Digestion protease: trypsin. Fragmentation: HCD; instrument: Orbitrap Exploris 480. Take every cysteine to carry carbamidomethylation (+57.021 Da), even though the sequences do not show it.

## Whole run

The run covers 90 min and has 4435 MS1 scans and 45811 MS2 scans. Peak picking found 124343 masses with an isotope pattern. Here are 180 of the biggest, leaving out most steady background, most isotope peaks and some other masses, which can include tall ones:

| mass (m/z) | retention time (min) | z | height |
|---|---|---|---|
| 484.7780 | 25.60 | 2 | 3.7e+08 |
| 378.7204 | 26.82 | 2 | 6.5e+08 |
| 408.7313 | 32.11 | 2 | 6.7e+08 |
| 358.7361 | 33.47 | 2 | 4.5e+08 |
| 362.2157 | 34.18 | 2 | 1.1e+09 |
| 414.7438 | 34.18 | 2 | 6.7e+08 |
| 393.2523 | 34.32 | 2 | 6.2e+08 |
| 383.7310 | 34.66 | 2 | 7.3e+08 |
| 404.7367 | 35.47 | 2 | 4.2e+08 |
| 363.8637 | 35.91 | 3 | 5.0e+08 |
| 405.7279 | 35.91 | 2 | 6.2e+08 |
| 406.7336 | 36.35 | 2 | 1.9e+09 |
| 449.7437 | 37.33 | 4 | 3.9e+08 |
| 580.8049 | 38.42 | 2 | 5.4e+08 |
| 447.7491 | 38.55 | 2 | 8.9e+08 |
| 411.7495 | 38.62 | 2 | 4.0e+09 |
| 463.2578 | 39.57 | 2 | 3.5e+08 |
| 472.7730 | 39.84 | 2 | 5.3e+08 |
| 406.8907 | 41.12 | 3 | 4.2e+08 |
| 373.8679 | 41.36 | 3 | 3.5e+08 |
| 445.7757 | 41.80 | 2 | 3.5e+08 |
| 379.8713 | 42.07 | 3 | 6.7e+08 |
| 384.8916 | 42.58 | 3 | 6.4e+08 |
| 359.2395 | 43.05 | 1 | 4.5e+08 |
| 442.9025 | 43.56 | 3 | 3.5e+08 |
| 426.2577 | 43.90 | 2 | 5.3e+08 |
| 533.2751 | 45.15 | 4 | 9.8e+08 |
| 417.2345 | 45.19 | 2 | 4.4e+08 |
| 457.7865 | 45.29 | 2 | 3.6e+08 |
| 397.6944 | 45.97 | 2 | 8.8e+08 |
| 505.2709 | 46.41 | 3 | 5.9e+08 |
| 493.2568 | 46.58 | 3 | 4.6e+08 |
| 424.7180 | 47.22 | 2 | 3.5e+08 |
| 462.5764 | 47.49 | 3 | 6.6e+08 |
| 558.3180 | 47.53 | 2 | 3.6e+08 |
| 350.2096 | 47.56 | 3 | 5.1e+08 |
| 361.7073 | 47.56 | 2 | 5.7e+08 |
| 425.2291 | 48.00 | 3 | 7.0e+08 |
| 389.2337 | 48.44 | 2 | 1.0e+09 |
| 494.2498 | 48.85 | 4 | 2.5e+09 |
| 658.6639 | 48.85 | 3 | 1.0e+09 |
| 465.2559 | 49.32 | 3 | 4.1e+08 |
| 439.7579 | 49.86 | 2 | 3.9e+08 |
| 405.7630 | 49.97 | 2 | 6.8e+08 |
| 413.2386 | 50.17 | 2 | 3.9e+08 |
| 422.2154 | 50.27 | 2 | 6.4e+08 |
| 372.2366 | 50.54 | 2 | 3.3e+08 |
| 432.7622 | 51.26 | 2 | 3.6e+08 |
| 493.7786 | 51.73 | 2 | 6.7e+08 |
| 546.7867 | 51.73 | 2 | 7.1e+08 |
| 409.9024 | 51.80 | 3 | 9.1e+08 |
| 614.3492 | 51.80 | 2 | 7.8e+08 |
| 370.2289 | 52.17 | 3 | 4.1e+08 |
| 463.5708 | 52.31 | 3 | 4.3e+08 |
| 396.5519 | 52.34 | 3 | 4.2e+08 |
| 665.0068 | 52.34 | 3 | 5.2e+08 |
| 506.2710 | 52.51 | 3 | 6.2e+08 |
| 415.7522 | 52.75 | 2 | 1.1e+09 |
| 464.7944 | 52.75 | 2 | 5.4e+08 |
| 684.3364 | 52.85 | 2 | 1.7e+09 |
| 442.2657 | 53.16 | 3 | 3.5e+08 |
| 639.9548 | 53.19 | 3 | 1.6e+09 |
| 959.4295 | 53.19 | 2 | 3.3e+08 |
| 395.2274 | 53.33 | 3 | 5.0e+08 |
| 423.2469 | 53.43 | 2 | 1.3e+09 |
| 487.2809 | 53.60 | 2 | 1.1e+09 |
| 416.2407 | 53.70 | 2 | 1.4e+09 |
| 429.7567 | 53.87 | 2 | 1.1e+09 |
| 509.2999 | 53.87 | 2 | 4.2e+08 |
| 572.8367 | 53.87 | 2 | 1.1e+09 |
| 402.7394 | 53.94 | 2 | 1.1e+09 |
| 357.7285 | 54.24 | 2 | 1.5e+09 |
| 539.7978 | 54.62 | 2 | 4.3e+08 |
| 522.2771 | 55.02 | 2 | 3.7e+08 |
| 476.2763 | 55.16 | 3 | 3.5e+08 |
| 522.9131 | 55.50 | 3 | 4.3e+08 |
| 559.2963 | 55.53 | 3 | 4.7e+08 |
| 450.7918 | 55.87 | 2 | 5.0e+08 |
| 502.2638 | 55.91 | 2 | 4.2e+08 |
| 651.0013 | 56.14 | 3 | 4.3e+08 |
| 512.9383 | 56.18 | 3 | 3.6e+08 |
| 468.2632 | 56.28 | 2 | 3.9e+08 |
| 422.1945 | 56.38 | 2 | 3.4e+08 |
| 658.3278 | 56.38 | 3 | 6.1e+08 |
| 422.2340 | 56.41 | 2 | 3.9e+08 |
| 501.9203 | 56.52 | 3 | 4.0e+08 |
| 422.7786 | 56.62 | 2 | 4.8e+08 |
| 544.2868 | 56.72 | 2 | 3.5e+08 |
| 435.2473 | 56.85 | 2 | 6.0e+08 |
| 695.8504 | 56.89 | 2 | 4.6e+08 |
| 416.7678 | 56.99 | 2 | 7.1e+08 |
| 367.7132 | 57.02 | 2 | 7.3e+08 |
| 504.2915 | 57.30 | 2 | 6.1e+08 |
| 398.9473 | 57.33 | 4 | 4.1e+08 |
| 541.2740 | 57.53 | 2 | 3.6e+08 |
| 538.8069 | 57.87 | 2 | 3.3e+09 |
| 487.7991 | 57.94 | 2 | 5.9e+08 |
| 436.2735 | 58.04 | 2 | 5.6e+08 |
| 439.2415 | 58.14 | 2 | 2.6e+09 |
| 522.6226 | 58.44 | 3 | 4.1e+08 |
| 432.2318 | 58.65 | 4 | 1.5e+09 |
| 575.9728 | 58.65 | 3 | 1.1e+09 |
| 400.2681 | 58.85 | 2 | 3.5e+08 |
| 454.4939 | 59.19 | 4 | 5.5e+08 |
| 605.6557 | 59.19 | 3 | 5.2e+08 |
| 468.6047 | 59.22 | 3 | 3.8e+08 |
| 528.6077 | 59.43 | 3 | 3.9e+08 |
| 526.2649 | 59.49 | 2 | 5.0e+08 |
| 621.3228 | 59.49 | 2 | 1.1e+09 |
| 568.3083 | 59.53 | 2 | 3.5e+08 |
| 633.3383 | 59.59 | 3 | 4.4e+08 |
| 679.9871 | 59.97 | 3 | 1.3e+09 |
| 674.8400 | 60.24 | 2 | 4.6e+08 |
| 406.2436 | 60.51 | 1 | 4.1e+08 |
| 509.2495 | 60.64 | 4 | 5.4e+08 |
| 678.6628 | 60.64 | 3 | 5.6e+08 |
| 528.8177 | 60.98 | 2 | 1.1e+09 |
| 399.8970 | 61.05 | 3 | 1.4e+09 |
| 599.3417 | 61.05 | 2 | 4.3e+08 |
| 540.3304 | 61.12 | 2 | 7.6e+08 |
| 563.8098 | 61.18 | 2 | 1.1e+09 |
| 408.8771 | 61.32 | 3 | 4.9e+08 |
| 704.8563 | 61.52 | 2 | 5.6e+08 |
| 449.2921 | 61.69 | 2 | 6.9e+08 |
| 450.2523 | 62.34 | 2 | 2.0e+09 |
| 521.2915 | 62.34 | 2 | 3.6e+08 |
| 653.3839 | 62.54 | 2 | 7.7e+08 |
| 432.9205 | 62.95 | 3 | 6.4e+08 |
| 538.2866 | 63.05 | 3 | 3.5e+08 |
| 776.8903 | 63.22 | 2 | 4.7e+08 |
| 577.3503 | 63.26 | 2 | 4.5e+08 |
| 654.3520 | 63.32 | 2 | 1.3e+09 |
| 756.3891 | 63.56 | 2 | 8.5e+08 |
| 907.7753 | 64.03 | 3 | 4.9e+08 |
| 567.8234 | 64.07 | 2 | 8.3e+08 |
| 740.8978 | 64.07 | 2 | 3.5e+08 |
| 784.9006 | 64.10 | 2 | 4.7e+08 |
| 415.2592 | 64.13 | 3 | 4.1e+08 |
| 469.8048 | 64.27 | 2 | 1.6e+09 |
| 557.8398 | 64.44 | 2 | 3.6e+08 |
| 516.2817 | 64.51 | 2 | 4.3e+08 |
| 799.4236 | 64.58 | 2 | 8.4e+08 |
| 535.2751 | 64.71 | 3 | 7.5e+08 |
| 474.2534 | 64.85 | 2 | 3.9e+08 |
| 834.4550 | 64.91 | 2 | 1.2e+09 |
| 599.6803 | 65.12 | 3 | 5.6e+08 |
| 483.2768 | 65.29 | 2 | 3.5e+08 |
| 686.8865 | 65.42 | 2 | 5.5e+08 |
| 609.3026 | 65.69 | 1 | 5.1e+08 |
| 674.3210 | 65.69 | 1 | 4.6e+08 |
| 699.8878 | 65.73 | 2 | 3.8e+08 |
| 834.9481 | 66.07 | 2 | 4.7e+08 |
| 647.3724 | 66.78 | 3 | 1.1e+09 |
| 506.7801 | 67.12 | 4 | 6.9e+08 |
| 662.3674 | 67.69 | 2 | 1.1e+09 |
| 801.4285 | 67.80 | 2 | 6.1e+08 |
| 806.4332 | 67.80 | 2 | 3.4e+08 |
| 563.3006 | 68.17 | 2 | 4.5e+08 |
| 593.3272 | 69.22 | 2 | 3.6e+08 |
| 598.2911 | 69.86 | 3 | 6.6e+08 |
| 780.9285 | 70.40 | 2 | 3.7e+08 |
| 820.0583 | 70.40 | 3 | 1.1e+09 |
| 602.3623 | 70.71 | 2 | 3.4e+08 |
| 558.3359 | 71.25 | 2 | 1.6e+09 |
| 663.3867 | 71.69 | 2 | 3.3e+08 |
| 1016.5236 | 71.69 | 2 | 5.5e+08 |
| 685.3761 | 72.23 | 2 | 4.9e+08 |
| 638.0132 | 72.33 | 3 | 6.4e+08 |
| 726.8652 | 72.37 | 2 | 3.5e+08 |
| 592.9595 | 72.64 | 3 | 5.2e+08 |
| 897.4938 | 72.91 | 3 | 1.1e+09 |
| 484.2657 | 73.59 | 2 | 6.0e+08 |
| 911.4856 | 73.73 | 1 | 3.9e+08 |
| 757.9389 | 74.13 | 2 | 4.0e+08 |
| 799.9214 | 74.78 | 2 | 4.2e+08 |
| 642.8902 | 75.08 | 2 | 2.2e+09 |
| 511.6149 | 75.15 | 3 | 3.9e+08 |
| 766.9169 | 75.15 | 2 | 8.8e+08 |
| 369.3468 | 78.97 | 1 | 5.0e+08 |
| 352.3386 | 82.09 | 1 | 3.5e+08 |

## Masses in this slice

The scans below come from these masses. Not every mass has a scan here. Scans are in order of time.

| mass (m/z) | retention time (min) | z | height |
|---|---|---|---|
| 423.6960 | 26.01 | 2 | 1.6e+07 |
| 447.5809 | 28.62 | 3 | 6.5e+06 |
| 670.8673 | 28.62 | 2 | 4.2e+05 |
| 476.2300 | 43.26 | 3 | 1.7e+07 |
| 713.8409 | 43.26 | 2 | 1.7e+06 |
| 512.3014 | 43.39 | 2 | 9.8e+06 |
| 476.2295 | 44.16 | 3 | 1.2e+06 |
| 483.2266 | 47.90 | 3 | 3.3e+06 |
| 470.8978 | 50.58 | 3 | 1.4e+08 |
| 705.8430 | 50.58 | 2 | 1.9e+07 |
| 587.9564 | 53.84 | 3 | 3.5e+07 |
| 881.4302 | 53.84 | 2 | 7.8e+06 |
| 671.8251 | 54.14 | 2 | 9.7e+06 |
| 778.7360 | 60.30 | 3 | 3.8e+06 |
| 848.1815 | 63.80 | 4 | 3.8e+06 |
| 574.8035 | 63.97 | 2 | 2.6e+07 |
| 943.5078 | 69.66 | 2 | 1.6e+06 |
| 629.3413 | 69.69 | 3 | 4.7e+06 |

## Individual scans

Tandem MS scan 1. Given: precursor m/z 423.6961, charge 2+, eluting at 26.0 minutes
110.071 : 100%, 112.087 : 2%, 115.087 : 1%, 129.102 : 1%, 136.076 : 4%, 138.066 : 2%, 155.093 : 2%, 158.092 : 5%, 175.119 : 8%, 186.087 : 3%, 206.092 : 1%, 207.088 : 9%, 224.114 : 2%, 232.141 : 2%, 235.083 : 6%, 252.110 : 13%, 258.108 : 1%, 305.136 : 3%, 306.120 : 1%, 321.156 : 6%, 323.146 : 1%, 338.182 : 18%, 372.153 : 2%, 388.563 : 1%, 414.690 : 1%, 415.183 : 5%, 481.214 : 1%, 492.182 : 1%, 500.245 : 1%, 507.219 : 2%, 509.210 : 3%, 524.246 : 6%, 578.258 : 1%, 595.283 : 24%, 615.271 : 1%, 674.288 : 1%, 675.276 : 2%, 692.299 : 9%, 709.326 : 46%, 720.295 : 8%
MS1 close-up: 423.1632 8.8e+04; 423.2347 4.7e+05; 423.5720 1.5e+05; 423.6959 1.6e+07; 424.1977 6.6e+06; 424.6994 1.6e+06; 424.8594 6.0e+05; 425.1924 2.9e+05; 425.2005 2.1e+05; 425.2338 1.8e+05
Interpretation: HNAGEYR (prob. 0.99)
Fragment ions: {"110.071": "imm(H)", "112.087": "imm(R-17)", "136.076": "imm(Y)", "158.092": "y1-17", "175.119": "y1", "186.087": "internal NA", "224.114": "a2", "235.083": "b2-17", "252.110": "b2", "258.108": "internal AGE", "305.136": "b3-18", "306.120": "b3-17", "321.156": "y2-17", "323.146": "b3", "338.182": "y2", "372.153": "internal NAGE", "414.690": "precursor-18^2", "415.183": "precursor-17^2", "481.214": "a5", "492.182": "b5-17", "507.219": "y4-17", "509.210": "b5", "524.246": "y4", "578.258": "y5-17", "595.283": "y5", "692.299": "y6-17", "709.326": "y6"}

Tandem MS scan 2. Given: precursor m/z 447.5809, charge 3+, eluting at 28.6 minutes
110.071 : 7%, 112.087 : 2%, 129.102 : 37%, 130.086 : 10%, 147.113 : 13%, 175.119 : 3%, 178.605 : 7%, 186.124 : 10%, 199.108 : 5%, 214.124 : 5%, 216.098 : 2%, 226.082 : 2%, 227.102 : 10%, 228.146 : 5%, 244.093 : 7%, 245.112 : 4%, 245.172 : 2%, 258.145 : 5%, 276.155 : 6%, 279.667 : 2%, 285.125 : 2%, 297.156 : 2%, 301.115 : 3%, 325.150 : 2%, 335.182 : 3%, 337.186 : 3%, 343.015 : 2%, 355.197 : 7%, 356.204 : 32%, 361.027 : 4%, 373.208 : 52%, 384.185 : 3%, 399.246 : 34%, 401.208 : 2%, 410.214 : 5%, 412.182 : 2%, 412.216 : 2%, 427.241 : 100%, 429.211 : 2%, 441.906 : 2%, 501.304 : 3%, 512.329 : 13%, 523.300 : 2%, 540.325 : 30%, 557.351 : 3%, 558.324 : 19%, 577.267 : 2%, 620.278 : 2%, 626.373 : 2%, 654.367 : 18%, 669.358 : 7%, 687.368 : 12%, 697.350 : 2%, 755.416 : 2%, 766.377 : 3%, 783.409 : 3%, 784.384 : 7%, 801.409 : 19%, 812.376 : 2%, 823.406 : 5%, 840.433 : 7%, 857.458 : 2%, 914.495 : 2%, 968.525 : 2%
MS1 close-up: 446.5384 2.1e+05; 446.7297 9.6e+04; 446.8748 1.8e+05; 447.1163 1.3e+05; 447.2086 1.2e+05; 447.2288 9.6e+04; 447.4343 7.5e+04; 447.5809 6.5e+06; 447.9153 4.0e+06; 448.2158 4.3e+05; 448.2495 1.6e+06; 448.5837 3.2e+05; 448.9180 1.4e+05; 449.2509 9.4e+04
Interpretation: RAQALNEGKPEK (prob. 0.99)
Fragment ions: {"112.087": "imm(R-17)", "129.102": "y1-18", "130.086": "y1-17", "147.113": "y1", "178.605": "b3^2", "186.124": "internal GK", "199.108": "internal PE-28", "214.124": "b4^2", "216.098": "internal NE-28", "226.082": "internal NE-18", "227.102": "internal PE", "228.146": "b2", "244.093": "internal NE", "258.145": "y2-18", "276.155": "y2", "279.667": "y5^2", "301.115": "internal NEG", "335.182": "y6-18^2", "355.197": "y3-18", "356.204": "b3", "373.208": "y3", "399.246": "a4", "401.208": "y7^2", "410.214": "b4-17", "412.216": "internal EGKP", "427.241": "b4", "429.211": "internal NEGK", "441.906": "precursor-17^3", "501.304": "y4", "512.329": "a5", "523.300": "b5-17", "540.325": "b5", "558.324": "y5", "626.373": "a6", "654.367": "b6", "669.358": "y6-18", "687.368": "y6", "755.416": "a7", "766.377": "b7-17", "783.409": "b7", "784.384": "y7-17", "801.409": "y7", "823.406": "b8-17", "840.433": "b8", "914.495": "y8", "968.525": "b9"}

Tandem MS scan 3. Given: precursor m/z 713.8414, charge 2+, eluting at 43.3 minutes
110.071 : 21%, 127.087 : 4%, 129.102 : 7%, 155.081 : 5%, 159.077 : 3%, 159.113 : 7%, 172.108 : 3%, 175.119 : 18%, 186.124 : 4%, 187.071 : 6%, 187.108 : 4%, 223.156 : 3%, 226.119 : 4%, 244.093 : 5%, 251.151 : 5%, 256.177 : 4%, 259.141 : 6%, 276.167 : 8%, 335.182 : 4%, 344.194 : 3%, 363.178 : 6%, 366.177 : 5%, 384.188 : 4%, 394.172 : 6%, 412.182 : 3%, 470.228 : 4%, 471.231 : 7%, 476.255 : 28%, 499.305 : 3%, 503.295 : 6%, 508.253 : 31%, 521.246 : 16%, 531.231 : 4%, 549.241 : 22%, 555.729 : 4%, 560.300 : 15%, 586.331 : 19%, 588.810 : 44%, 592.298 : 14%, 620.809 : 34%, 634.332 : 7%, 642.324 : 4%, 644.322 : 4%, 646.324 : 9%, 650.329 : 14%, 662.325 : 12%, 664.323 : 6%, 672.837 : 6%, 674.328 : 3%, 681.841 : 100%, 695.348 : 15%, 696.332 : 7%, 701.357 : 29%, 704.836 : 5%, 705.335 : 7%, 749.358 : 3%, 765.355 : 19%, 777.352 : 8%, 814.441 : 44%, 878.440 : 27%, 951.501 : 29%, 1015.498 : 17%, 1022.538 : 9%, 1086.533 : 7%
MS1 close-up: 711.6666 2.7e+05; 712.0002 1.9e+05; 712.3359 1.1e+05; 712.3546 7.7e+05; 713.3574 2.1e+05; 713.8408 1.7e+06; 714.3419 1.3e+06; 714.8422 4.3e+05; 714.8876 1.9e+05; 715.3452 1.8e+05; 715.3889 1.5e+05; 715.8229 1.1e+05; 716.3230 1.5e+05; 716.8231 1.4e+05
Interpretation: GEGPAHLDM[Oxidation]NITR (prob. 0.99)
Fragment ions: {"110.071": "imm(H)", "159.077": "a2", "175.119": "y1", "187.071": "b2", "226.119": "internal GPA", "244.093": "b3", "259.141": "y2-17", "276.167": "y2", "363.178": "internal GPAH", "366.177": "internal HLD", "384.188": "a5", "394.172": "b5-18", "412.182": "b5", "476.255": "y8-64^2", "503.295": "y4", "508.253": "y8^2", "521.246": "a6", "531.231": "b6-18", "549.241": "b6", "560.300": "y10-64^2", "586.331": "y5-64", "588.810": "y11-64^2", "592.298": "y10^2", "620.809": "y11^2", "634.332": "a7", "650.329": "y5", "662.325": "b7", "681.841": "precursor-64^2", "701.357": "y6-64", "704.836": "precursor-18^2", "705.335": "precursor-18^2 M+1", "749.358": "a8", "765.355": "y6", "777.352": "b8", "814.441": "y7-64", "878.440": "y7", "951.501": "y8-64", "1015.498": "y8", "1022.538": "y9-64", "1086.533": "y9"}

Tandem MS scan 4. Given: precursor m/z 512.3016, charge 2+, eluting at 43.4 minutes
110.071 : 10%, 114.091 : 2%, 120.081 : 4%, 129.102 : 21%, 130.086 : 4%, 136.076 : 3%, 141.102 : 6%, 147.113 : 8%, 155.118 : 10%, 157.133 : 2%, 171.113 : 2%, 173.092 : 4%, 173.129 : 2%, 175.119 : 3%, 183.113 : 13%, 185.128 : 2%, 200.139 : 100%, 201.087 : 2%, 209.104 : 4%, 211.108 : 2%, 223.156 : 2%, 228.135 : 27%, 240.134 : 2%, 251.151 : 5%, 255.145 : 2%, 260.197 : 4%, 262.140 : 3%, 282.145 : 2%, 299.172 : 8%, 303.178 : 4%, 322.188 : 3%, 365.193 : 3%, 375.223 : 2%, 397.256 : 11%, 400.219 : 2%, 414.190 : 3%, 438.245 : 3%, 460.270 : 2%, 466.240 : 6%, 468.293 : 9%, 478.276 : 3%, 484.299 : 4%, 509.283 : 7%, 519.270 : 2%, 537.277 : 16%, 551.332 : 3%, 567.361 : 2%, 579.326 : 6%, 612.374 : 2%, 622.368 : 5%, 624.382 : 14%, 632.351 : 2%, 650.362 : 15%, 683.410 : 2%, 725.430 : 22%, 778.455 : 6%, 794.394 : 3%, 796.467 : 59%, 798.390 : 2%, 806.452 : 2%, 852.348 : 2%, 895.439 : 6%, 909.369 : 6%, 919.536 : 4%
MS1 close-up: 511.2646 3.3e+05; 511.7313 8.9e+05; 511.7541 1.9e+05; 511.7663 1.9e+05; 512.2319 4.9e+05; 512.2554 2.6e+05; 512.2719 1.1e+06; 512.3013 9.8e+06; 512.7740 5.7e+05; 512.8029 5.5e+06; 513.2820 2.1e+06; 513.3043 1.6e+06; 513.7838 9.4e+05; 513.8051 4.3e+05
Interpretation: NIATGVAHIK (prob. 0.99)
Fragment ions: {"110.071": "imm(H)", "129.102": "y1-18", "130.086": "y1-17", "147.113": "y1", "157.133": "internal IA-28", "171.113": "internal VA", "173.092": "internal AT", "185.128": "internal IA", "200.139": "a2", "209.104": "internal AH", "211.108": "b2-17", "223.156": "internal HI-28", "228.135": "b2", "251.151": "internal HI", "260.197": "y2", "282.145": "b3-17", "299.172": "b3", "322.188": "internal AHI", "365.193": "internal GVAH", "397.256": "y3", "400.219": "b4", "468.293": "y4", "567.361": "y5", "624.382": "y6", "725.430": "y7", "778.455": "y8-18", "796.467": "y8"}

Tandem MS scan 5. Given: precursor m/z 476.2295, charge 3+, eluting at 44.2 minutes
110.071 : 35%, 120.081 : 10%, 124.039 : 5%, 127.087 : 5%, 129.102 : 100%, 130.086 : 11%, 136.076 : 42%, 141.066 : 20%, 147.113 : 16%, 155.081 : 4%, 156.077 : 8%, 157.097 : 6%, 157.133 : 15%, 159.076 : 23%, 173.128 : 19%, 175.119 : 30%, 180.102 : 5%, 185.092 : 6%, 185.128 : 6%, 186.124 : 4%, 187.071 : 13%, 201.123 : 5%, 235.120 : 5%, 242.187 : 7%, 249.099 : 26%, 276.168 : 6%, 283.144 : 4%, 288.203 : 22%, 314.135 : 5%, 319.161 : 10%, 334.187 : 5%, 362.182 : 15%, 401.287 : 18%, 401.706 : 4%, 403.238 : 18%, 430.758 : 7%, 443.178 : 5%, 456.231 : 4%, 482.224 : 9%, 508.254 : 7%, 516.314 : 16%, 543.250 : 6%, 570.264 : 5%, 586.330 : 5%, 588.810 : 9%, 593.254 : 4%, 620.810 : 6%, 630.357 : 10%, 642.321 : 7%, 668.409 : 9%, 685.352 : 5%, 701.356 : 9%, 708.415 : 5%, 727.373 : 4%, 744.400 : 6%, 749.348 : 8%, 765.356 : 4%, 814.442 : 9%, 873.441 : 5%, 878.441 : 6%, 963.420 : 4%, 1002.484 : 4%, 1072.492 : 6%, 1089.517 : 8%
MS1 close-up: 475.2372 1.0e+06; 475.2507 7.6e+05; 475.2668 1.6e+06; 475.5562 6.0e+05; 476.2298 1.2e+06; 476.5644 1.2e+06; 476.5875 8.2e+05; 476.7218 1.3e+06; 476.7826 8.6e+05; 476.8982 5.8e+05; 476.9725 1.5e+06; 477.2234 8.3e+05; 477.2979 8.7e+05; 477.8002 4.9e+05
The same neutral mass as scan 3, at another charge. Shared peaks include that scan's b2, y1, y2, y6, y7, y8^2 and y11^2.
Interpretation: GEGPAHLDM[Oxidation]NITR (prob. 0.80)
Fragment ions: {"110.071": "imm(H)", "159.076": "a2", "175.119": "y1", "186.124": "y3-18^2", "187.071": "b2", "276.168": "y2", "508.254": "y8^2", "586.330": "y5-64", "588.810": "y11-64^2", "620.810": "y11^2", "701.356": "y6-64", "765.356": "y6", "814.442": "y7-64", "878.441": "y7"}

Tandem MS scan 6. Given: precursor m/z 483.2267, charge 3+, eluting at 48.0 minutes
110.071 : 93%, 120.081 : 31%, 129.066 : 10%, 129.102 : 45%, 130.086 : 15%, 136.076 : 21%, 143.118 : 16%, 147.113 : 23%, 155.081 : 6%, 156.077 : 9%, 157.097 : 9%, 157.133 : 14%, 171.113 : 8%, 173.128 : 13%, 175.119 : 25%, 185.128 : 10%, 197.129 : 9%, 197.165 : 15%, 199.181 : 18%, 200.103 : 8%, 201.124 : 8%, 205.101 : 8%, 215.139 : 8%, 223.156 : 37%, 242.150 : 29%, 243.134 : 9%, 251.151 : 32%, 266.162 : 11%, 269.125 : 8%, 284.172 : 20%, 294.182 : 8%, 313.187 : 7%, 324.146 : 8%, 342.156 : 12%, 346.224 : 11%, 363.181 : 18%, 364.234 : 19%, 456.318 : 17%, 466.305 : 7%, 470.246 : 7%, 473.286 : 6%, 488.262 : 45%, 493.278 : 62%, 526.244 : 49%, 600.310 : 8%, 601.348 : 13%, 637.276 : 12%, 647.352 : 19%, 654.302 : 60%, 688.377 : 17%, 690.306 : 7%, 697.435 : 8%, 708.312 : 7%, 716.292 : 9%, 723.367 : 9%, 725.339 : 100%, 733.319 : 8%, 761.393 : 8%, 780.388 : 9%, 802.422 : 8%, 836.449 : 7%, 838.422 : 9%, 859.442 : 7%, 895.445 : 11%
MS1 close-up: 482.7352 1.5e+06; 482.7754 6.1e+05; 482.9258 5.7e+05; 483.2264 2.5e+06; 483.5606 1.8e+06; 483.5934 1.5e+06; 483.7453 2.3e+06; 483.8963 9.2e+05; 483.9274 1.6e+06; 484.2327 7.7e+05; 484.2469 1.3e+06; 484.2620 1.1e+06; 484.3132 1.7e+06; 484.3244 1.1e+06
Interpretation: no confident match
Some peaks fit a peptide that may have been co-isolated: HIIEPGNSIGFHK [z=3] - y1 147.113, b2 251.151, y2 284.172, b3 364.234, y4 488.262, b4 493.278, y5 601.348, b6 647.352, y6 688.377, b7 761.393, y7 802.422, y8 859.442

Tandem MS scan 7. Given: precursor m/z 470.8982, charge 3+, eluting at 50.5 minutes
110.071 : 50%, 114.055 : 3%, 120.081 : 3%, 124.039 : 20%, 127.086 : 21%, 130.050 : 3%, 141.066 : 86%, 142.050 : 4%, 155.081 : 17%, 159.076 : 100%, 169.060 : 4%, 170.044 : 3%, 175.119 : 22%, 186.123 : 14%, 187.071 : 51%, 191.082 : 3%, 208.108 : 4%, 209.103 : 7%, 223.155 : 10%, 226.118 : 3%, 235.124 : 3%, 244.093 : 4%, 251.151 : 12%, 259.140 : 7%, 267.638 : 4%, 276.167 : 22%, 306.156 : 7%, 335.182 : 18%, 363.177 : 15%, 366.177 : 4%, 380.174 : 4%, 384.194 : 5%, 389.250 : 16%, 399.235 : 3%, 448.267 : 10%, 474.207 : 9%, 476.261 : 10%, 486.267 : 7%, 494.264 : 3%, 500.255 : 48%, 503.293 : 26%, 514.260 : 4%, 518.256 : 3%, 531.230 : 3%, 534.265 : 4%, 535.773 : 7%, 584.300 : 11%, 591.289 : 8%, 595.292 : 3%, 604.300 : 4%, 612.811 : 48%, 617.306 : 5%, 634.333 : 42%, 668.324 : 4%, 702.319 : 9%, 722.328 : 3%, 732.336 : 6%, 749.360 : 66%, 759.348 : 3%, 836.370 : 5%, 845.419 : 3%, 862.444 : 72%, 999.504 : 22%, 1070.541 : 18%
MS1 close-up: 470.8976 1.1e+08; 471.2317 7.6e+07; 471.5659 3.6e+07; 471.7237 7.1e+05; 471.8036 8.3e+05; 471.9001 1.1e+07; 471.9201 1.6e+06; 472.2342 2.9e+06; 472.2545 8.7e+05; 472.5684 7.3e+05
Compared with scan 3, this peptide measures about 16.00 Da lighter. Shared peaks include that scan's b2, b3, y1, y2 and y4. Shifted by that mass, divided by the ion's charge: that scan's y5 to 634.333, y6 to 749.360, y7 to 862.444, y8 to 999.504, y8^2 to 500.255.
Interpretation: GEGPAHLDMNITR (prob. 0.99)
Fragment ions: {"110.071": "imm(H)", "127.086": "internal GP-28", "155.081": "internal GP", "159.076": "a2", "169.060": "b2-18", "175.119": "y1", "186.123": "y3-18^2", "187.071": "b2", "209.103": "internal AH", "223.155": "internal HL-28", "226.118": "internal GPA", "244.093": "b3", "251.151": "internal HL", "259.140": "y2-17", "276.167": "y2", "306.156": "internal PAH", "363.177": "internal GPAH", "366.177": "y6-18^2", "380.174": "b8-18^2", "389.250": "y3", "486.267": "y4-17", "500.255": "y8^2", "503.293": "y4", "531.230": "b6-18", "534.265": "internal PAHLD", "535.773": "y9^2", "584.300": "y10^2", "604.300": "y11-17^2", "612.811": "y11^2", "617.306": "y5-17", "634.333": "y5", "668.324": "y12-18^2", "732.336": "y6-17", "749.360": "y6", "759.348": "b8-18", "845.419": "y7-17", "862.444": "y7", "999.504": "y8", "1070.541": "y9"}

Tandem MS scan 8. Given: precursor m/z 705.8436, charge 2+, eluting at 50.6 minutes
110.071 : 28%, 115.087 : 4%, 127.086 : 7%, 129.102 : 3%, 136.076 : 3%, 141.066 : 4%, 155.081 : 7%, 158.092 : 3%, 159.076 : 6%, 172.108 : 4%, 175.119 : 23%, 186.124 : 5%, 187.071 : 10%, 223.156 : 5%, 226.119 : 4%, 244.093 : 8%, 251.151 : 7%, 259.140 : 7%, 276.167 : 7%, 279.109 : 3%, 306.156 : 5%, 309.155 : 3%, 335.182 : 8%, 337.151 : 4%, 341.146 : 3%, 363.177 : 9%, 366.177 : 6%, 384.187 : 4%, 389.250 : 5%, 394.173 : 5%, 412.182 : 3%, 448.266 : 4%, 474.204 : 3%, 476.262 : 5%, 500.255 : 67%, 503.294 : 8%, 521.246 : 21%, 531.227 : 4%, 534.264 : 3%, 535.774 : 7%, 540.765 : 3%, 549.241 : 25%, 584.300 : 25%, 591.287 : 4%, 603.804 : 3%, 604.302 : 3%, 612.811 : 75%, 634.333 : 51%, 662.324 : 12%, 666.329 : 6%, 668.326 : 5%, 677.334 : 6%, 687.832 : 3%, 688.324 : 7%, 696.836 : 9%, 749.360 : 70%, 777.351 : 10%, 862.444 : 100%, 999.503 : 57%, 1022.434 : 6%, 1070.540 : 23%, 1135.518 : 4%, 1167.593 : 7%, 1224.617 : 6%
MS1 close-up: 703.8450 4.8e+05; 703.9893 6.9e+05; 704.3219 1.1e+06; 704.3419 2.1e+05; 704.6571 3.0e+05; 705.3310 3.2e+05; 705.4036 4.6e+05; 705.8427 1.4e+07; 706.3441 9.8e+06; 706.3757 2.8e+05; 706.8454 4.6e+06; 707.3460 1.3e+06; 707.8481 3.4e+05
Same neutral mass as scan 7, at another charge and at about the same time. Recurring here: that scan's y6, y7, y8, y8^2, y9, y9^2, y10^2 and y11^2.
Interpretation: GEGPAHLDMNITR (prob. 0.99)
Fragment ions: {"110.071": "imm(H)", "127.086": "internal GP-28", "155.081": "internal GP", "158.092": "y1-17", "159.076": "a2", "175.119": "y1", "187.071": "b2", "223.156": "internal HL-28", "226.119": "internal GPA", "244.093": "b3", "251.151": "internal HL", "259.140": "y2-17", "276.167": "y2", "306.156": "internal PAH", "341.146": "b4", "363.177": "internal GPAH", "366.177": "y6-18^2", "384.187": "a5", "389.250": "y3", "394.173": "b5-18", "412.182": "b5", "474.204": "internal LDMN", "500.255": "y8^2", "503.294": "y4", "521.246": "a6", "531.227": "b6-18", "534.264": "internal PAHLD", "535.774": "y9^2", "549.241": "b6", "584.300": "y10^2", "603.804": "y11-18^2", "604.302": "y11-17^2", "612.811": "y11^2", "634.333": "y5", "662.324": "b7", "668.326": "y12-18^2", "677.334": "y12^2", "696.836": "precursor-18^2", "749.360": "y6", "777.351": "b8", "862.444": "y7", "999.503": "y8", "1022.434": "b10", "1070.540": "y9", "1135.518": "b11", "1167.593": "y10", "1224.617": "y11"}

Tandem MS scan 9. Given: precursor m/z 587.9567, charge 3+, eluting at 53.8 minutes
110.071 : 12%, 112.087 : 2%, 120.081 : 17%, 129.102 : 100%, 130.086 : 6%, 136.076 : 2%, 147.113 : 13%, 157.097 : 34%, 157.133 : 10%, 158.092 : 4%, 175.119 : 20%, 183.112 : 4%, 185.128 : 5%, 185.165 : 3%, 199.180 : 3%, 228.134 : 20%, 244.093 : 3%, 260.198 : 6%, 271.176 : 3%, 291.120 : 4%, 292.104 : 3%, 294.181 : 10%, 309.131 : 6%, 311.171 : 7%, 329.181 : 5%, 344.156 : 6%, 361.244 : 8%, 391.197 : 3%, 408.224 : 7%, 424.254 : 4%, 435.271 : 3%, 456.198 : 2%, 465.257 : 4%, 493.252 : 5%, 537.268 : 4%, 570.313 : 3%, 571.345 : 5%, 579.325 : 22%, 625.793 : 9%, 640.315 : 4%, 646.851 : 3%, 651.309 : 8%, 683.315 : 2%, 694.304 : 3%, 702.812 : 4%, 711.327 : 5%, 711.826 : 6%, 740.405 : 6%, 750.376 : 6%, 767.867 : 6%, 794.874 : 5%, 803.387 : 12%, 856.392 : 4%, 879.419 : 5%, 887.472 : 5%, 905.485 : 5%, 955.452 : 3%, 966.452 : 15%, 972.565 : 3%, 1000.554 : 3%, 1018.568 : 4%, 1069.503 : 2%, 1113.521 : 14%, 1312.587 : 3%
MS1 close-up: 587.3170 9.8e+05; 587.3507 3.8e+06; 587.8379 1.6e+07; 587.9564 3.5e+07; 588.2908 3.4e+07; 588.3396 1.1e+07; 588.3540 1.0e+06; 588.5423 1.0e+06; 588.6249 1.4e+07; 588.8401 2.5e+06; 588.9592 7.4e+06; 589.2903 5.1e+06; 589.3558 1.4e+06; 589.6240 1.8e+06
Interpretation: GVALGNHFSEVNENFK (prob. 0.99)
Fragment ions: {"110.071": "imm(H)", "120.081": "imm(F)", "129.102": "a2", "130.086": "y1-17", "147.113": "y1", "157.097": "b2", "157.133": "internal AL-28", "185.128": "internal AL", "228.134": "b3", "244.093": "internal NE", "294.181": "y2", "309.131": "internal GNH", "391.197": "y3-17", "408.224": "y3", "456.198": "internal GNHF", "537.268": "y4", "625.793": "y10^2", "651.309": "y5", "702.812": "y12-17^2", "711.327": "y12^2", "711.826": "y12^2 M+1", "750.376": "y6", "767.867": "y13^2", "794.874": "y14-17^2", "803.387": "y14^2", "879.419": "y7", "966.452": "y8", "1113.521": "y9"}

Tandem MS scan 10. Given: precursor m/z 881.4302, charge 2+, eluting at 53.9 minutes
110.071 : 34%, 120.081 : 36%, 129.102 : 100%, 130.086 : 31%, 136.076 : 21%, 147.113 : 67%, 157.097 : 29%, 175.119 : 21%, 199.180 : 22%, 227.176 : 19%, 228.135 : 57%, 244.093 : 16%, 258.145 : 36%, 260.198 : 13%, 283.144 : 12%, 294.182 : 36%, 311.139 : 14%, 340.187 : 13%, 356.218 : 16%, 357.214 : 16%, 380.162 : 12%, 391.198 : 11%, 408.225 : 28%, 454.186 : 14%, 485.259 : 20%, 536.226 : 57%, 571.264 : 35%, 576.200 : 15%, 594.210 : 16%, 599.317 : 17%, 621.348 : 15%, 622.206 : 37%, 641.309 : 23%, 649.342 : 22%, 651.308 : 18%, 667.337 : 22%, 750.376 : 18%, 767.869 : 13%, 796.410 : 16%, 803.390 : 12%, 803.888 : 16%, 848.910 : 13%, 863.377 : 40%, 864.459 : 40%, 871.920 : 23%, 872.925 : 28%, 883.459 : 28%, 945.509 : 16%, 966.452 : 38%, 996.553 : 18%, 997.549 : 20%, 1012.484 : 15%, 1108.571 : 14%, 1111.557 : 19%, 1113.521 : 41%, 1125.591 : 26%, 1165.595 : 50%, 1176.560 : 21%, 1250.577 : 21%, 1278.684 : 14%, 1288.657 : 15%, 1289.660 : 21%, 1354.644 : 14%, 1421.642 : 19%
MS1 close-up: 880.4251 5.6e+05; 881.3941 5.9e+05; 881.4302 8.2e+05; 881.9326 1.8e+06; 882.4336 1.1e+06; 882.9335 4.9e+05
Same neutral mass as scan 9, in a different charge state and at about the same time. Recurring here: scan 9's y2, y3, y5, y6, y8, y9, y13^2 and y14^2.
Interpretation: GVALGNHFSEVNENFK (prob. 0.99)
Fragment ions: {"110.071": "imm(H)", "120.081": "imm(F)", "129.102": "a2", "130.086": "y1-17", "147.113": "y1", "157.097": "b2", "228.135": "b3", "244.093": "internal NE", "294.182": "y2", "391.198": "y3-17", "408.225": "y3", "621.348": "a7", "649.342": "b7", "651.308": "y5", "750.376": "y6", "767.869": "y13^2", "796.410": "b8", "803.390": "y14^2", "803.888": "y14^2 M+1", "872.925": "precursor-17^2", "966.452": "y8", "1012.484": "b10", "1111.557": "b11", "1113.521": "y9", "1250.577": "y10", "1354.644": "b13", "1421.642": "y12"}

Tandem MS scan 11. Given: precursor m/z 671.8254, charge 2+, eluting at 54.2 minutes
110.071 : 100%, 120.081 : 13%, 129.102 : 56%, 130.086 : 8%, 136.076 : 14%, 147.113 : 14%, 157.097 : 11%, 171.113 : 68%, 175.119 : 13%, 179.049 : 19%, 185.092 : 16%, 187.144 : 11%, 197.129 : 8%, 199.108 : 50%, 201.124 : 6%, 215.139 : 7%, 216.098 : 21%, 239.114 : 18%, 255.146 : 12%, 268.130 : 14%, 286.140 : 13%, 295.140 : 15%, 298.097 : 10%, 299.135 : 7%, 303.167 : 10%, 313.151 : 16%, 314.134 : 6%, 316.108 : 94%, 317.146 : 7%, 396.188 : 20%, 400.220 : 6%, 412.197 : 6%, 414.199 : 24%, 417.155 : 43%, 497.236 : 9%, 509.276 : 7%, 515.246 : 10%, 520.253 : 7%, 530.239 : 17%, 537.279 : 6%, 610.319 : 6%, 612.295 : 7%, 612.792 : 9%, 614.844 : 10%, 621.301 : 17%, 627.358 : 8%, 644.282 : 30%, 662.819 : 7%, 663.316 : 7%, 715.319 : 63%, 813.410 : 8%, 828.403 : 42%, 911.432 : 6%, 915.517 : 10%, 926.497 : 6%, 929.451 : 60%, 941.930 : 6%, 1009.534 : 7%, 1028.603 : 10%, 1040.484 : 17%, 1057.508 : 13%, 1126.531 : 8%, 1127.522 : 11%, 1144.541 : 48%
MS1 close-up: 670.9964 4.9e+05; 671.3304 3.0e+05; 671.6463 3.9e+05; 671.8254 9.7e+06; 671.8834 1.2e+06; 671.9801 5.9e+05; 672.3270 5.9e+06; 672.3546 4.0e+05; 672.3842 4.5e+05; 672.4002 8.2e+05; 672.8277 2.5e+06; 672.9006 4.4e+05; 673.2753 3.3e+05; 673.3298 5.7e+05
Interpretation: TPSQTLANLTHC (prob. 0.99)
Fragment ions: {"110.071": "imm(H)", "157.097": "internal PS-28", "171.113": "a2", "179.049": "y1", "185.092": "internal PS", "187.144": "internal TL-28", "197.129": "internal TL-18", "199.108": "b2", "215.139": "internal TL", "216.098": "internal SQ", "239.114": "internal TH", "268.130": "b3-18", "286.140": "b3", "295.140": "internal PSQ-18", "298.097": "y2-18", "299.135": "internal SQT-18", "313.151": "internal PSQ", "316.108": "y2", "317.146": "internal SQT", "396.188": "b4-18", "400.220": "internal TLAN", "414.199": "b4", "417.155": "y3", "497.236": "b5-18", "515.246": "b5", "520.253": "y9-18^2", "530.239": "y4", "610.319": "b6-18", "612.295": "y11-18^2", "612.792": "y11-17^2", "621.301": "y11^2", "644.282": "y5", "662.819": "precursor-18^2", "663.316": "precursor-17^2", "715.319": "y6", "813.410": "b8", "828.403": "y7", "911.432": "y8-18", "926.497": "b9", "929.451": "y8", "1009.534": "b10-18", "1040.484": "y9-17", "1057.508": "y9", "1126.531": "y10-18", "1127.522": "y10-17", "1144.541": "y10"}

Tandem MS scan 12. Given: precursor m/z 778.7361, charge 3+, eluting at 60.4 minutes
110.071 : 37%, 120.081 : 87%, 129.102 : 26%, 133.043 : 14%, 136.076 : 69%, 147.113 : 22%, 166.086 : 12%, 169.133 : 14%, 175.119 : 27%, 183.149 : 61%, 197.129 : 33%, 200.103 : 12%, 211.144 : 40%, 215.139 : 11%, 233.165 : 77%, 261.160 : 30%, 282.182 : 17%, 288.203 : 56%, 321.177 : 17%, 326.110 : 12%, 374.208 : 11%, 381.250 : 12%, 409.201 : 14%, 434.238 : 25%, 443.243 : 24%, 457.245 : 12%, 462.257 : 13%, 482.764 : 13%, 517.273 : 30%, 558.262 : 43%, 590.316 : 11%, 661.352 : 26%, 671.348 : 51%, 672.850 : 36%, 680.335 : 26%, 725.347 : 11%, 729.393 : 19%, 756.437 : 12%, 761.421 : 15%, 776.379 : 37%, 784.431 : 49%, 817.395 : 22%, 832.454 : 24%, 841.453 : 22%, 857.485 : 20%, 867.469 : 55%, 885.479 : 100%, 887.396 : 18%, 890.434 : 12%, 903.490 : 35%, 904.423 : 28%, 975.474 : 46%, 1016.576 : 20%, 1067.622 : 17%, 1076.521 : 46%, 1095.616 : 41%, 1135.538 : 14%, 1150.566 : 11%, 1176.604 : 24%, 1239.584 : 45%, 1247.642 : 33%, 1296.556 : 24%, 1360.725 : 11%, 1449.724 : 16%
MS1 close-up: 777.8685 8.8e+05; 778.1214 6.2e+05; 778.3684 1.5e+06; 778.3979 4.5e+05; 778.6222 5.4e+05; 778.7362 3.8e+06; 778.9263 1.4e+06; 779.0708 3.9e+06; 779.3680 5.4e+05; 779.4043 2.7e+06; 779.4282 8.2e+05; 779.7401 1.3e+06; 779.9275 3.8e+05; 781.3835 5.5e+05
Interpretation: RASQDLLTPIYTAQDAQDSLK (prob. 0.99)
Fragment ions: {"129.102": "y1-18", "136.076": "imm(Y)", "147.113": "y1", "183.149": "internal PI-28", "197.129": "internal LT-18", "200.103": "internal AQ", "211.144": "internal PI", "215.139": "internal LT", "374.208": "internal PIY", "434.238": "b8-18^2", "462.257": "y4", "482.764": "b9-18^2", "558.262": "b5", "590.316": "y5", "661.352": "y6", "671.348": "b6", "756.437": "a7", "776.379": "y7", "784.431": "b7", "857.485": "a8", "867.469": "b8-18", "885.479": "b8", "975.474": "y9", "1067.622": "a10", "1076.521": "y10", "1095.616": "b10", "1239.584": "y11", "1449.724": "y13"}

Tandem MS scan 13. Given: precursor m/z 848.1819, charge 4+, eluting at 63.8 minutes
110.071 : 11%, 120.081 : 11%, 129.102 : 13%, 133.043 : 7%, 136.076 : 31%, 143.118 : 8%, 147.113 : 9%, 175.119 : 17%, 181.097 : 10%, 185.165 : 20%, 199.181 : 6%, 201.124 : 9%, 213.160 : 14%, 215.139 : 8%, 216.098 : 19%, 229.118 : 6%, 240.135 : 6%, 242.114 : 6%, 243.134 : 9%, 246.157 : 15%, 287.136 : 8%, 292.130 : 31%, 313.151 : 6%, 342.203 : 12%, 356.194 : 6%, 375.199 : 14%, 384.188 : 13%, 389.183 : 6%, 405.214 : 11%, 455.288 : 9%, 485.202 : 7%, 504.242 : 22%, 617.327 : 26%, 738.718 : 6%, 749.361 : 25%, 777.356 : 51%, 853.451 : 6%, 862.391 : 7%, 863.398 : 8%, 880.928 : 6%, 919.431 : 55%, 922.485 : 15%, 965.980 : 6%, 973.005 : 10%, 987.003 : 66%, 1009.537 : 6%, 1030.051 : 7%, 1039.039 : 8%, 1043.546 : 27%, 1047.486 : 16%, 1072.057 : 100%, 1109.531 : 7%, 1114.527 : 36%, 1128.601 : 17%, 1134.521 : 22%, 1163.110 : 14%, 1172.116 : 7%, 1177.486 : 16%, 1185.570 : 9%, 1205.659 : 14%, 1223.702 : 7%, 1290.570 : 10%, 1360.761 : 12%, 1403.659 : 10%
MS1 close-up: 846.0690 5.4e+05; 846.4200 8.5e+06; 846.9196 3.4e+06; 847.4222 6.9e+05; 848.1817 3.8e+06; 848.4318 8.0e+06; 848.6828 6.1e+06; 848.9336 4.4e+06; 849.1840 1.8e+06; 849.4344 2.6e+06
Interpretation: LVELIQEEIRHPEEQEIGISQAACLEEAR (prob. 0.99)
Fragment ions: {"110.071": "imm(H)", "133.043": "imm(C(cam))", "175.119": "y1", "185.165": "a2", "201.124": "internal IS", "213.160": "b2", "215.139": "internal EL-28", "216.098": "internal SQ", "229.118": "internal VE", "243.134": "internal EL", "246.157": "y2", "287.136": "internal SQA", "342.203": "b3", "375.199": "y3", "389.183": "y6^2", "455.288": "b4", "504.242": "y4", "617.327": "y5", "777.356": "y6", "919.431": "y8", "922.485": "b15^2", "987.003": "b16^2", "1043.546": "b17^2", "1047.486": "y9", "1072.057": "b18^2", "1128.601": "b19^2", "1134.521": "y10", "1163.110": "b20-18^2", "1172.116": "b20^2", "1223.702": "b10", "1360.761": "b11"}

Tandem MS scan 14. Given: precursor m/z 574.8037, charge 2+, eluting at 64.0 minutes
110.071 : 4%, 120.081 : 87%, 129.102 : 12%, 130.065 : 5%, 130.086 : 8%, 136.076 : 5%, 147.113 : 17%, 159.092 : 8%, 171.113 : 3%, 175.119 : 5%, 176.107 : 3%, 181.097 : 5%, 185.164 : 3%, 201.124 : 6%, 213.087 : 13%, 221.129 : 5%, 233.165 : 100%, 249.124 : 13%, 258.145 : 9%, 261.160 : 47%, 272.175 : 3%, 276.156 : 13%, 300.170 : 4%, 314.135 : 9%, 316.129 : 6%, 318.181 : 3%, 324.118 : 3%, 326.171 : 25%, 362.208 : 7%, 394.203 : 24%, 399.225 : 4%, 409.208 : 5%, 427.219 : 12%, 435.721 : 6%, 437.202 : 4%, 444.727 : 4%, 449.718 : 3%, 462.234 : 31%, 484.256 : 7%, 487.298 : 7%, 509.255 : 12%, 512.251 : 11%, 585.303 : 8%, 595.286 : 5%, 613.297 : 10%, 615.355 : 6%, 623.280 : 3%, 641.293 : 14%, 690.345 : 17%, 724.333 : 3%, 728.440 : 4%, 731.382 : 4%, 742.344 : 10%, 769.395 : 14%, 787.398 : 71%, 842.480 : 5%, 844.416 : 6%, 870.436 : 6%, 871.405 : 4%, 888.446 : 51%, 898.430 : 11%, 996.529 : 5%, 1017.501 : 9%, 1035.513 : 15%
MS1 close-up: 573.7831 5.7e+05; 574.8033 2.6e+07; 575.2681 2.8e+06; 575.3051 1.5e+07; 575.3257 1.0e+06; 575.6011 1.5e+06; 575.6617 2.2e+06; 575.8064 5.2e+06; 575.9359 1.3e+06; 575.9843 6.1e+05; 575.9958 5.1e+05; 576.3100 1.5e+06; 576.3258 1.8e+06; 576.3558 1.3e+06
Interpretation: IFTPDLWEK (prob. 0.99)
Fragment ions: {"120.081": "imm(F)", "129.102": "y1-18", "130.086": "y1-17", "147.113": "y1", "159.092": "imm(W)", "213.087": "internal PD", "221.129": "internal FT-28", "233.165": "a2", "249.124": "internal FT", "258.145": "y2-18", "261.160": "b2", "272.175": "internal LW-28", "276.156": "y2", "300.170": "internal LW", "314.135": "internal TPD", "316.129": "internal WE", "326.171": "internal PDL", "362.208": "b3", "394.203": "y6^2", "427.219": "internal TPDL", "435.721": "y7-18^2", "444.727": "y7^2", "462.234": "y3", "509.255": "y8-18^2", "512.251": "internal PDLW", "641.293": "internal PDLWE", "690.345": "y5", "769.395": "y6-18", "787.398": "y6", "870.436": "y7-18", "888.446": "y7", "1017.501": "y8-18", "1035.513": "y8"}

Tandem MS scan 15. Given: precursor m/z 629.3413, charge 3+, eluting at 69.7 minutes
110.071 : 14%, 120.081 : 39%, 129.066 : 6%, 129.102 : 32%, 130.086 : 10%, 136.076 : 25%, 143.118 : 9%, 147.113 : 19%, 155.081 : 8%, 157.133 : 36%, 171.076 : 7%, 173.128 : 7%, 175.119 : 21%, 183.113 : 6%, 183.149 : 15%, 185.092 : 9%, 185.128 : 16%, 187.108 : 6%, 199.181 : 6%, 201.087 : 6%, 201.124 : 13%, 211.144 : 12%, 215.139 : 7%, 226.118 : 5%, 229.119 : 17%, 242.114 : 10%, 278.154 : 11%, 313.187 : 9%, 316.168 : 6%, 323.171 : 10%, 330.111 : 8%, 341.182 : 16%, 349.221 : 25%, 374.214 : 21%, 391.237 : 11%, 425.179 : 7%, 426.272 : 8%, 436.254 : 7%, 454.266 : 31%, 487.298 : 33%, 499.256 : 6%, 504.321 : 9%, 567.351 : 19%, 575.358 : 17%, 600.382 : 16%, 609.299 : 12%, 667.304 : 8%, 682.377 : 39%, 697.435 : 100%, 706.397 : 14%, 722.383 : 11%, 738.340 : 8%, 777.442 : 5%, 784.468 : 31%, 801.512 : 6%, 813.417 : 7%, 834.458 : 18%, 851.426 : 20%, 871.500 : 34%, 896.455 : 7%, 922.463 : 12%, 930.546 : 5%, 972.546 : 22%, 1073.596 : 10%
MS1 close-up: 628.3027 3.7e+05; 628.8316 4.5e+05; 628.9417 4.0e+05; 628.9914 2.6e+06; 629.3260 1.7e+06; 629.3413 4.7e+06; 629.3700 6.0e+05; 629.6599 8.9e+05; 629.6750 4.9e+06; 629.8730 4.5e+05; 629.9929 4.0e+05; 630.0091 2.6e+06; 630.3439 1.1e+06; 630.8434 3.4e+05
Interpretation: PGSVLIDMTTSSPLLAQR (prob. 0.99)
Fragment ions: {"155.081": "b2", "157.133": "internal LA-28", "175.119": "y1", "183.149": "internal PL-28", "185.092": "internal SP", "185.128": "internal LA", "187.108": "internal SV", "201.124": "internal ID-28", "211.144": "internal PL", "229.119": "internal ID", "242.114": "b3", "313.187": "a4", "323.171": "b4-18", "341.182": "b4", "349.221": "y6^2", "374.214": "y3", "426.272": "a5", "436.254": "y8^2", "454.266": "b5", "487.298": "y4", "567.351": "b6", "600.382": "y5", "682.377": "b7", "697.435": "y6", "784.468": "y7", "813.417": "b8", "871.500": "y8", "896.455": "b9-18", "972.546": "y9", "1073.596": "y10"}

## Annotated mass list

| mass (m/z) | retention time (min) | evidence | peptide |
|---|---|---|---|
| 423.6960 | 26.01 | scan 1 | HNAGEYR |
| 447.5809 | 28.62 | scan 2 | RAQALNEGKPEK |
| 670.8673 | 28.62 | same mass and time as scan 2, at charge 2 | RAQALNEGKPEK |
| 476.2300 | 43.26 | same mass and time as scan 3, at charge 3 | GEGPAHLDM[Oxidation]NITR |
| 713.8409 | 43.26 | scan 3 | GEGPAHLDM[Oxidation]NITR |
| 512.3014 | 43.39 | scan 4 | NIATGVAHIK |
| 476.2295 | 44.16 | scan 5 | GEGPAHLDM[Oxidation]NITR (uncertain) |
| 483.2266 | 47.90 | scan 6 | unknown |
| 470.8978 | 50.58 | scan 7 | GEGPAHLDMNITR |
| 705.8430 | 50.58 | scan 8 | GEGPAHLDMNITR |
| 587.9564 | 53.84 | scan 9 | GVALGNHFSEVNENFK |
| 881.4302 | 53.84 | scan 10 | GVALGNHFSEVNENFK |
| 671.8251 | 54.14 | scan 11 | TPSQTLANLTHC |
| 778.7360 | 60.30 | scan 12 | RASQDLLTPIYTAQDAQDSLK |
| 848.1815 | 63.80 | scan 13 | LVELIQEEIRHPEEQEIGISQAACLEEAR |
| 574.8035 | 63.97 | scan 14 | IFTPDLWEK |
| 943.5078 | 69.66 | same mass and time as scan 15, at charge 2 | PGSVLIDMTTSSPLLAQR |
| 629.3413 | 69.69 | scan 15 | PGSVLIDMTTSSPLLAQR |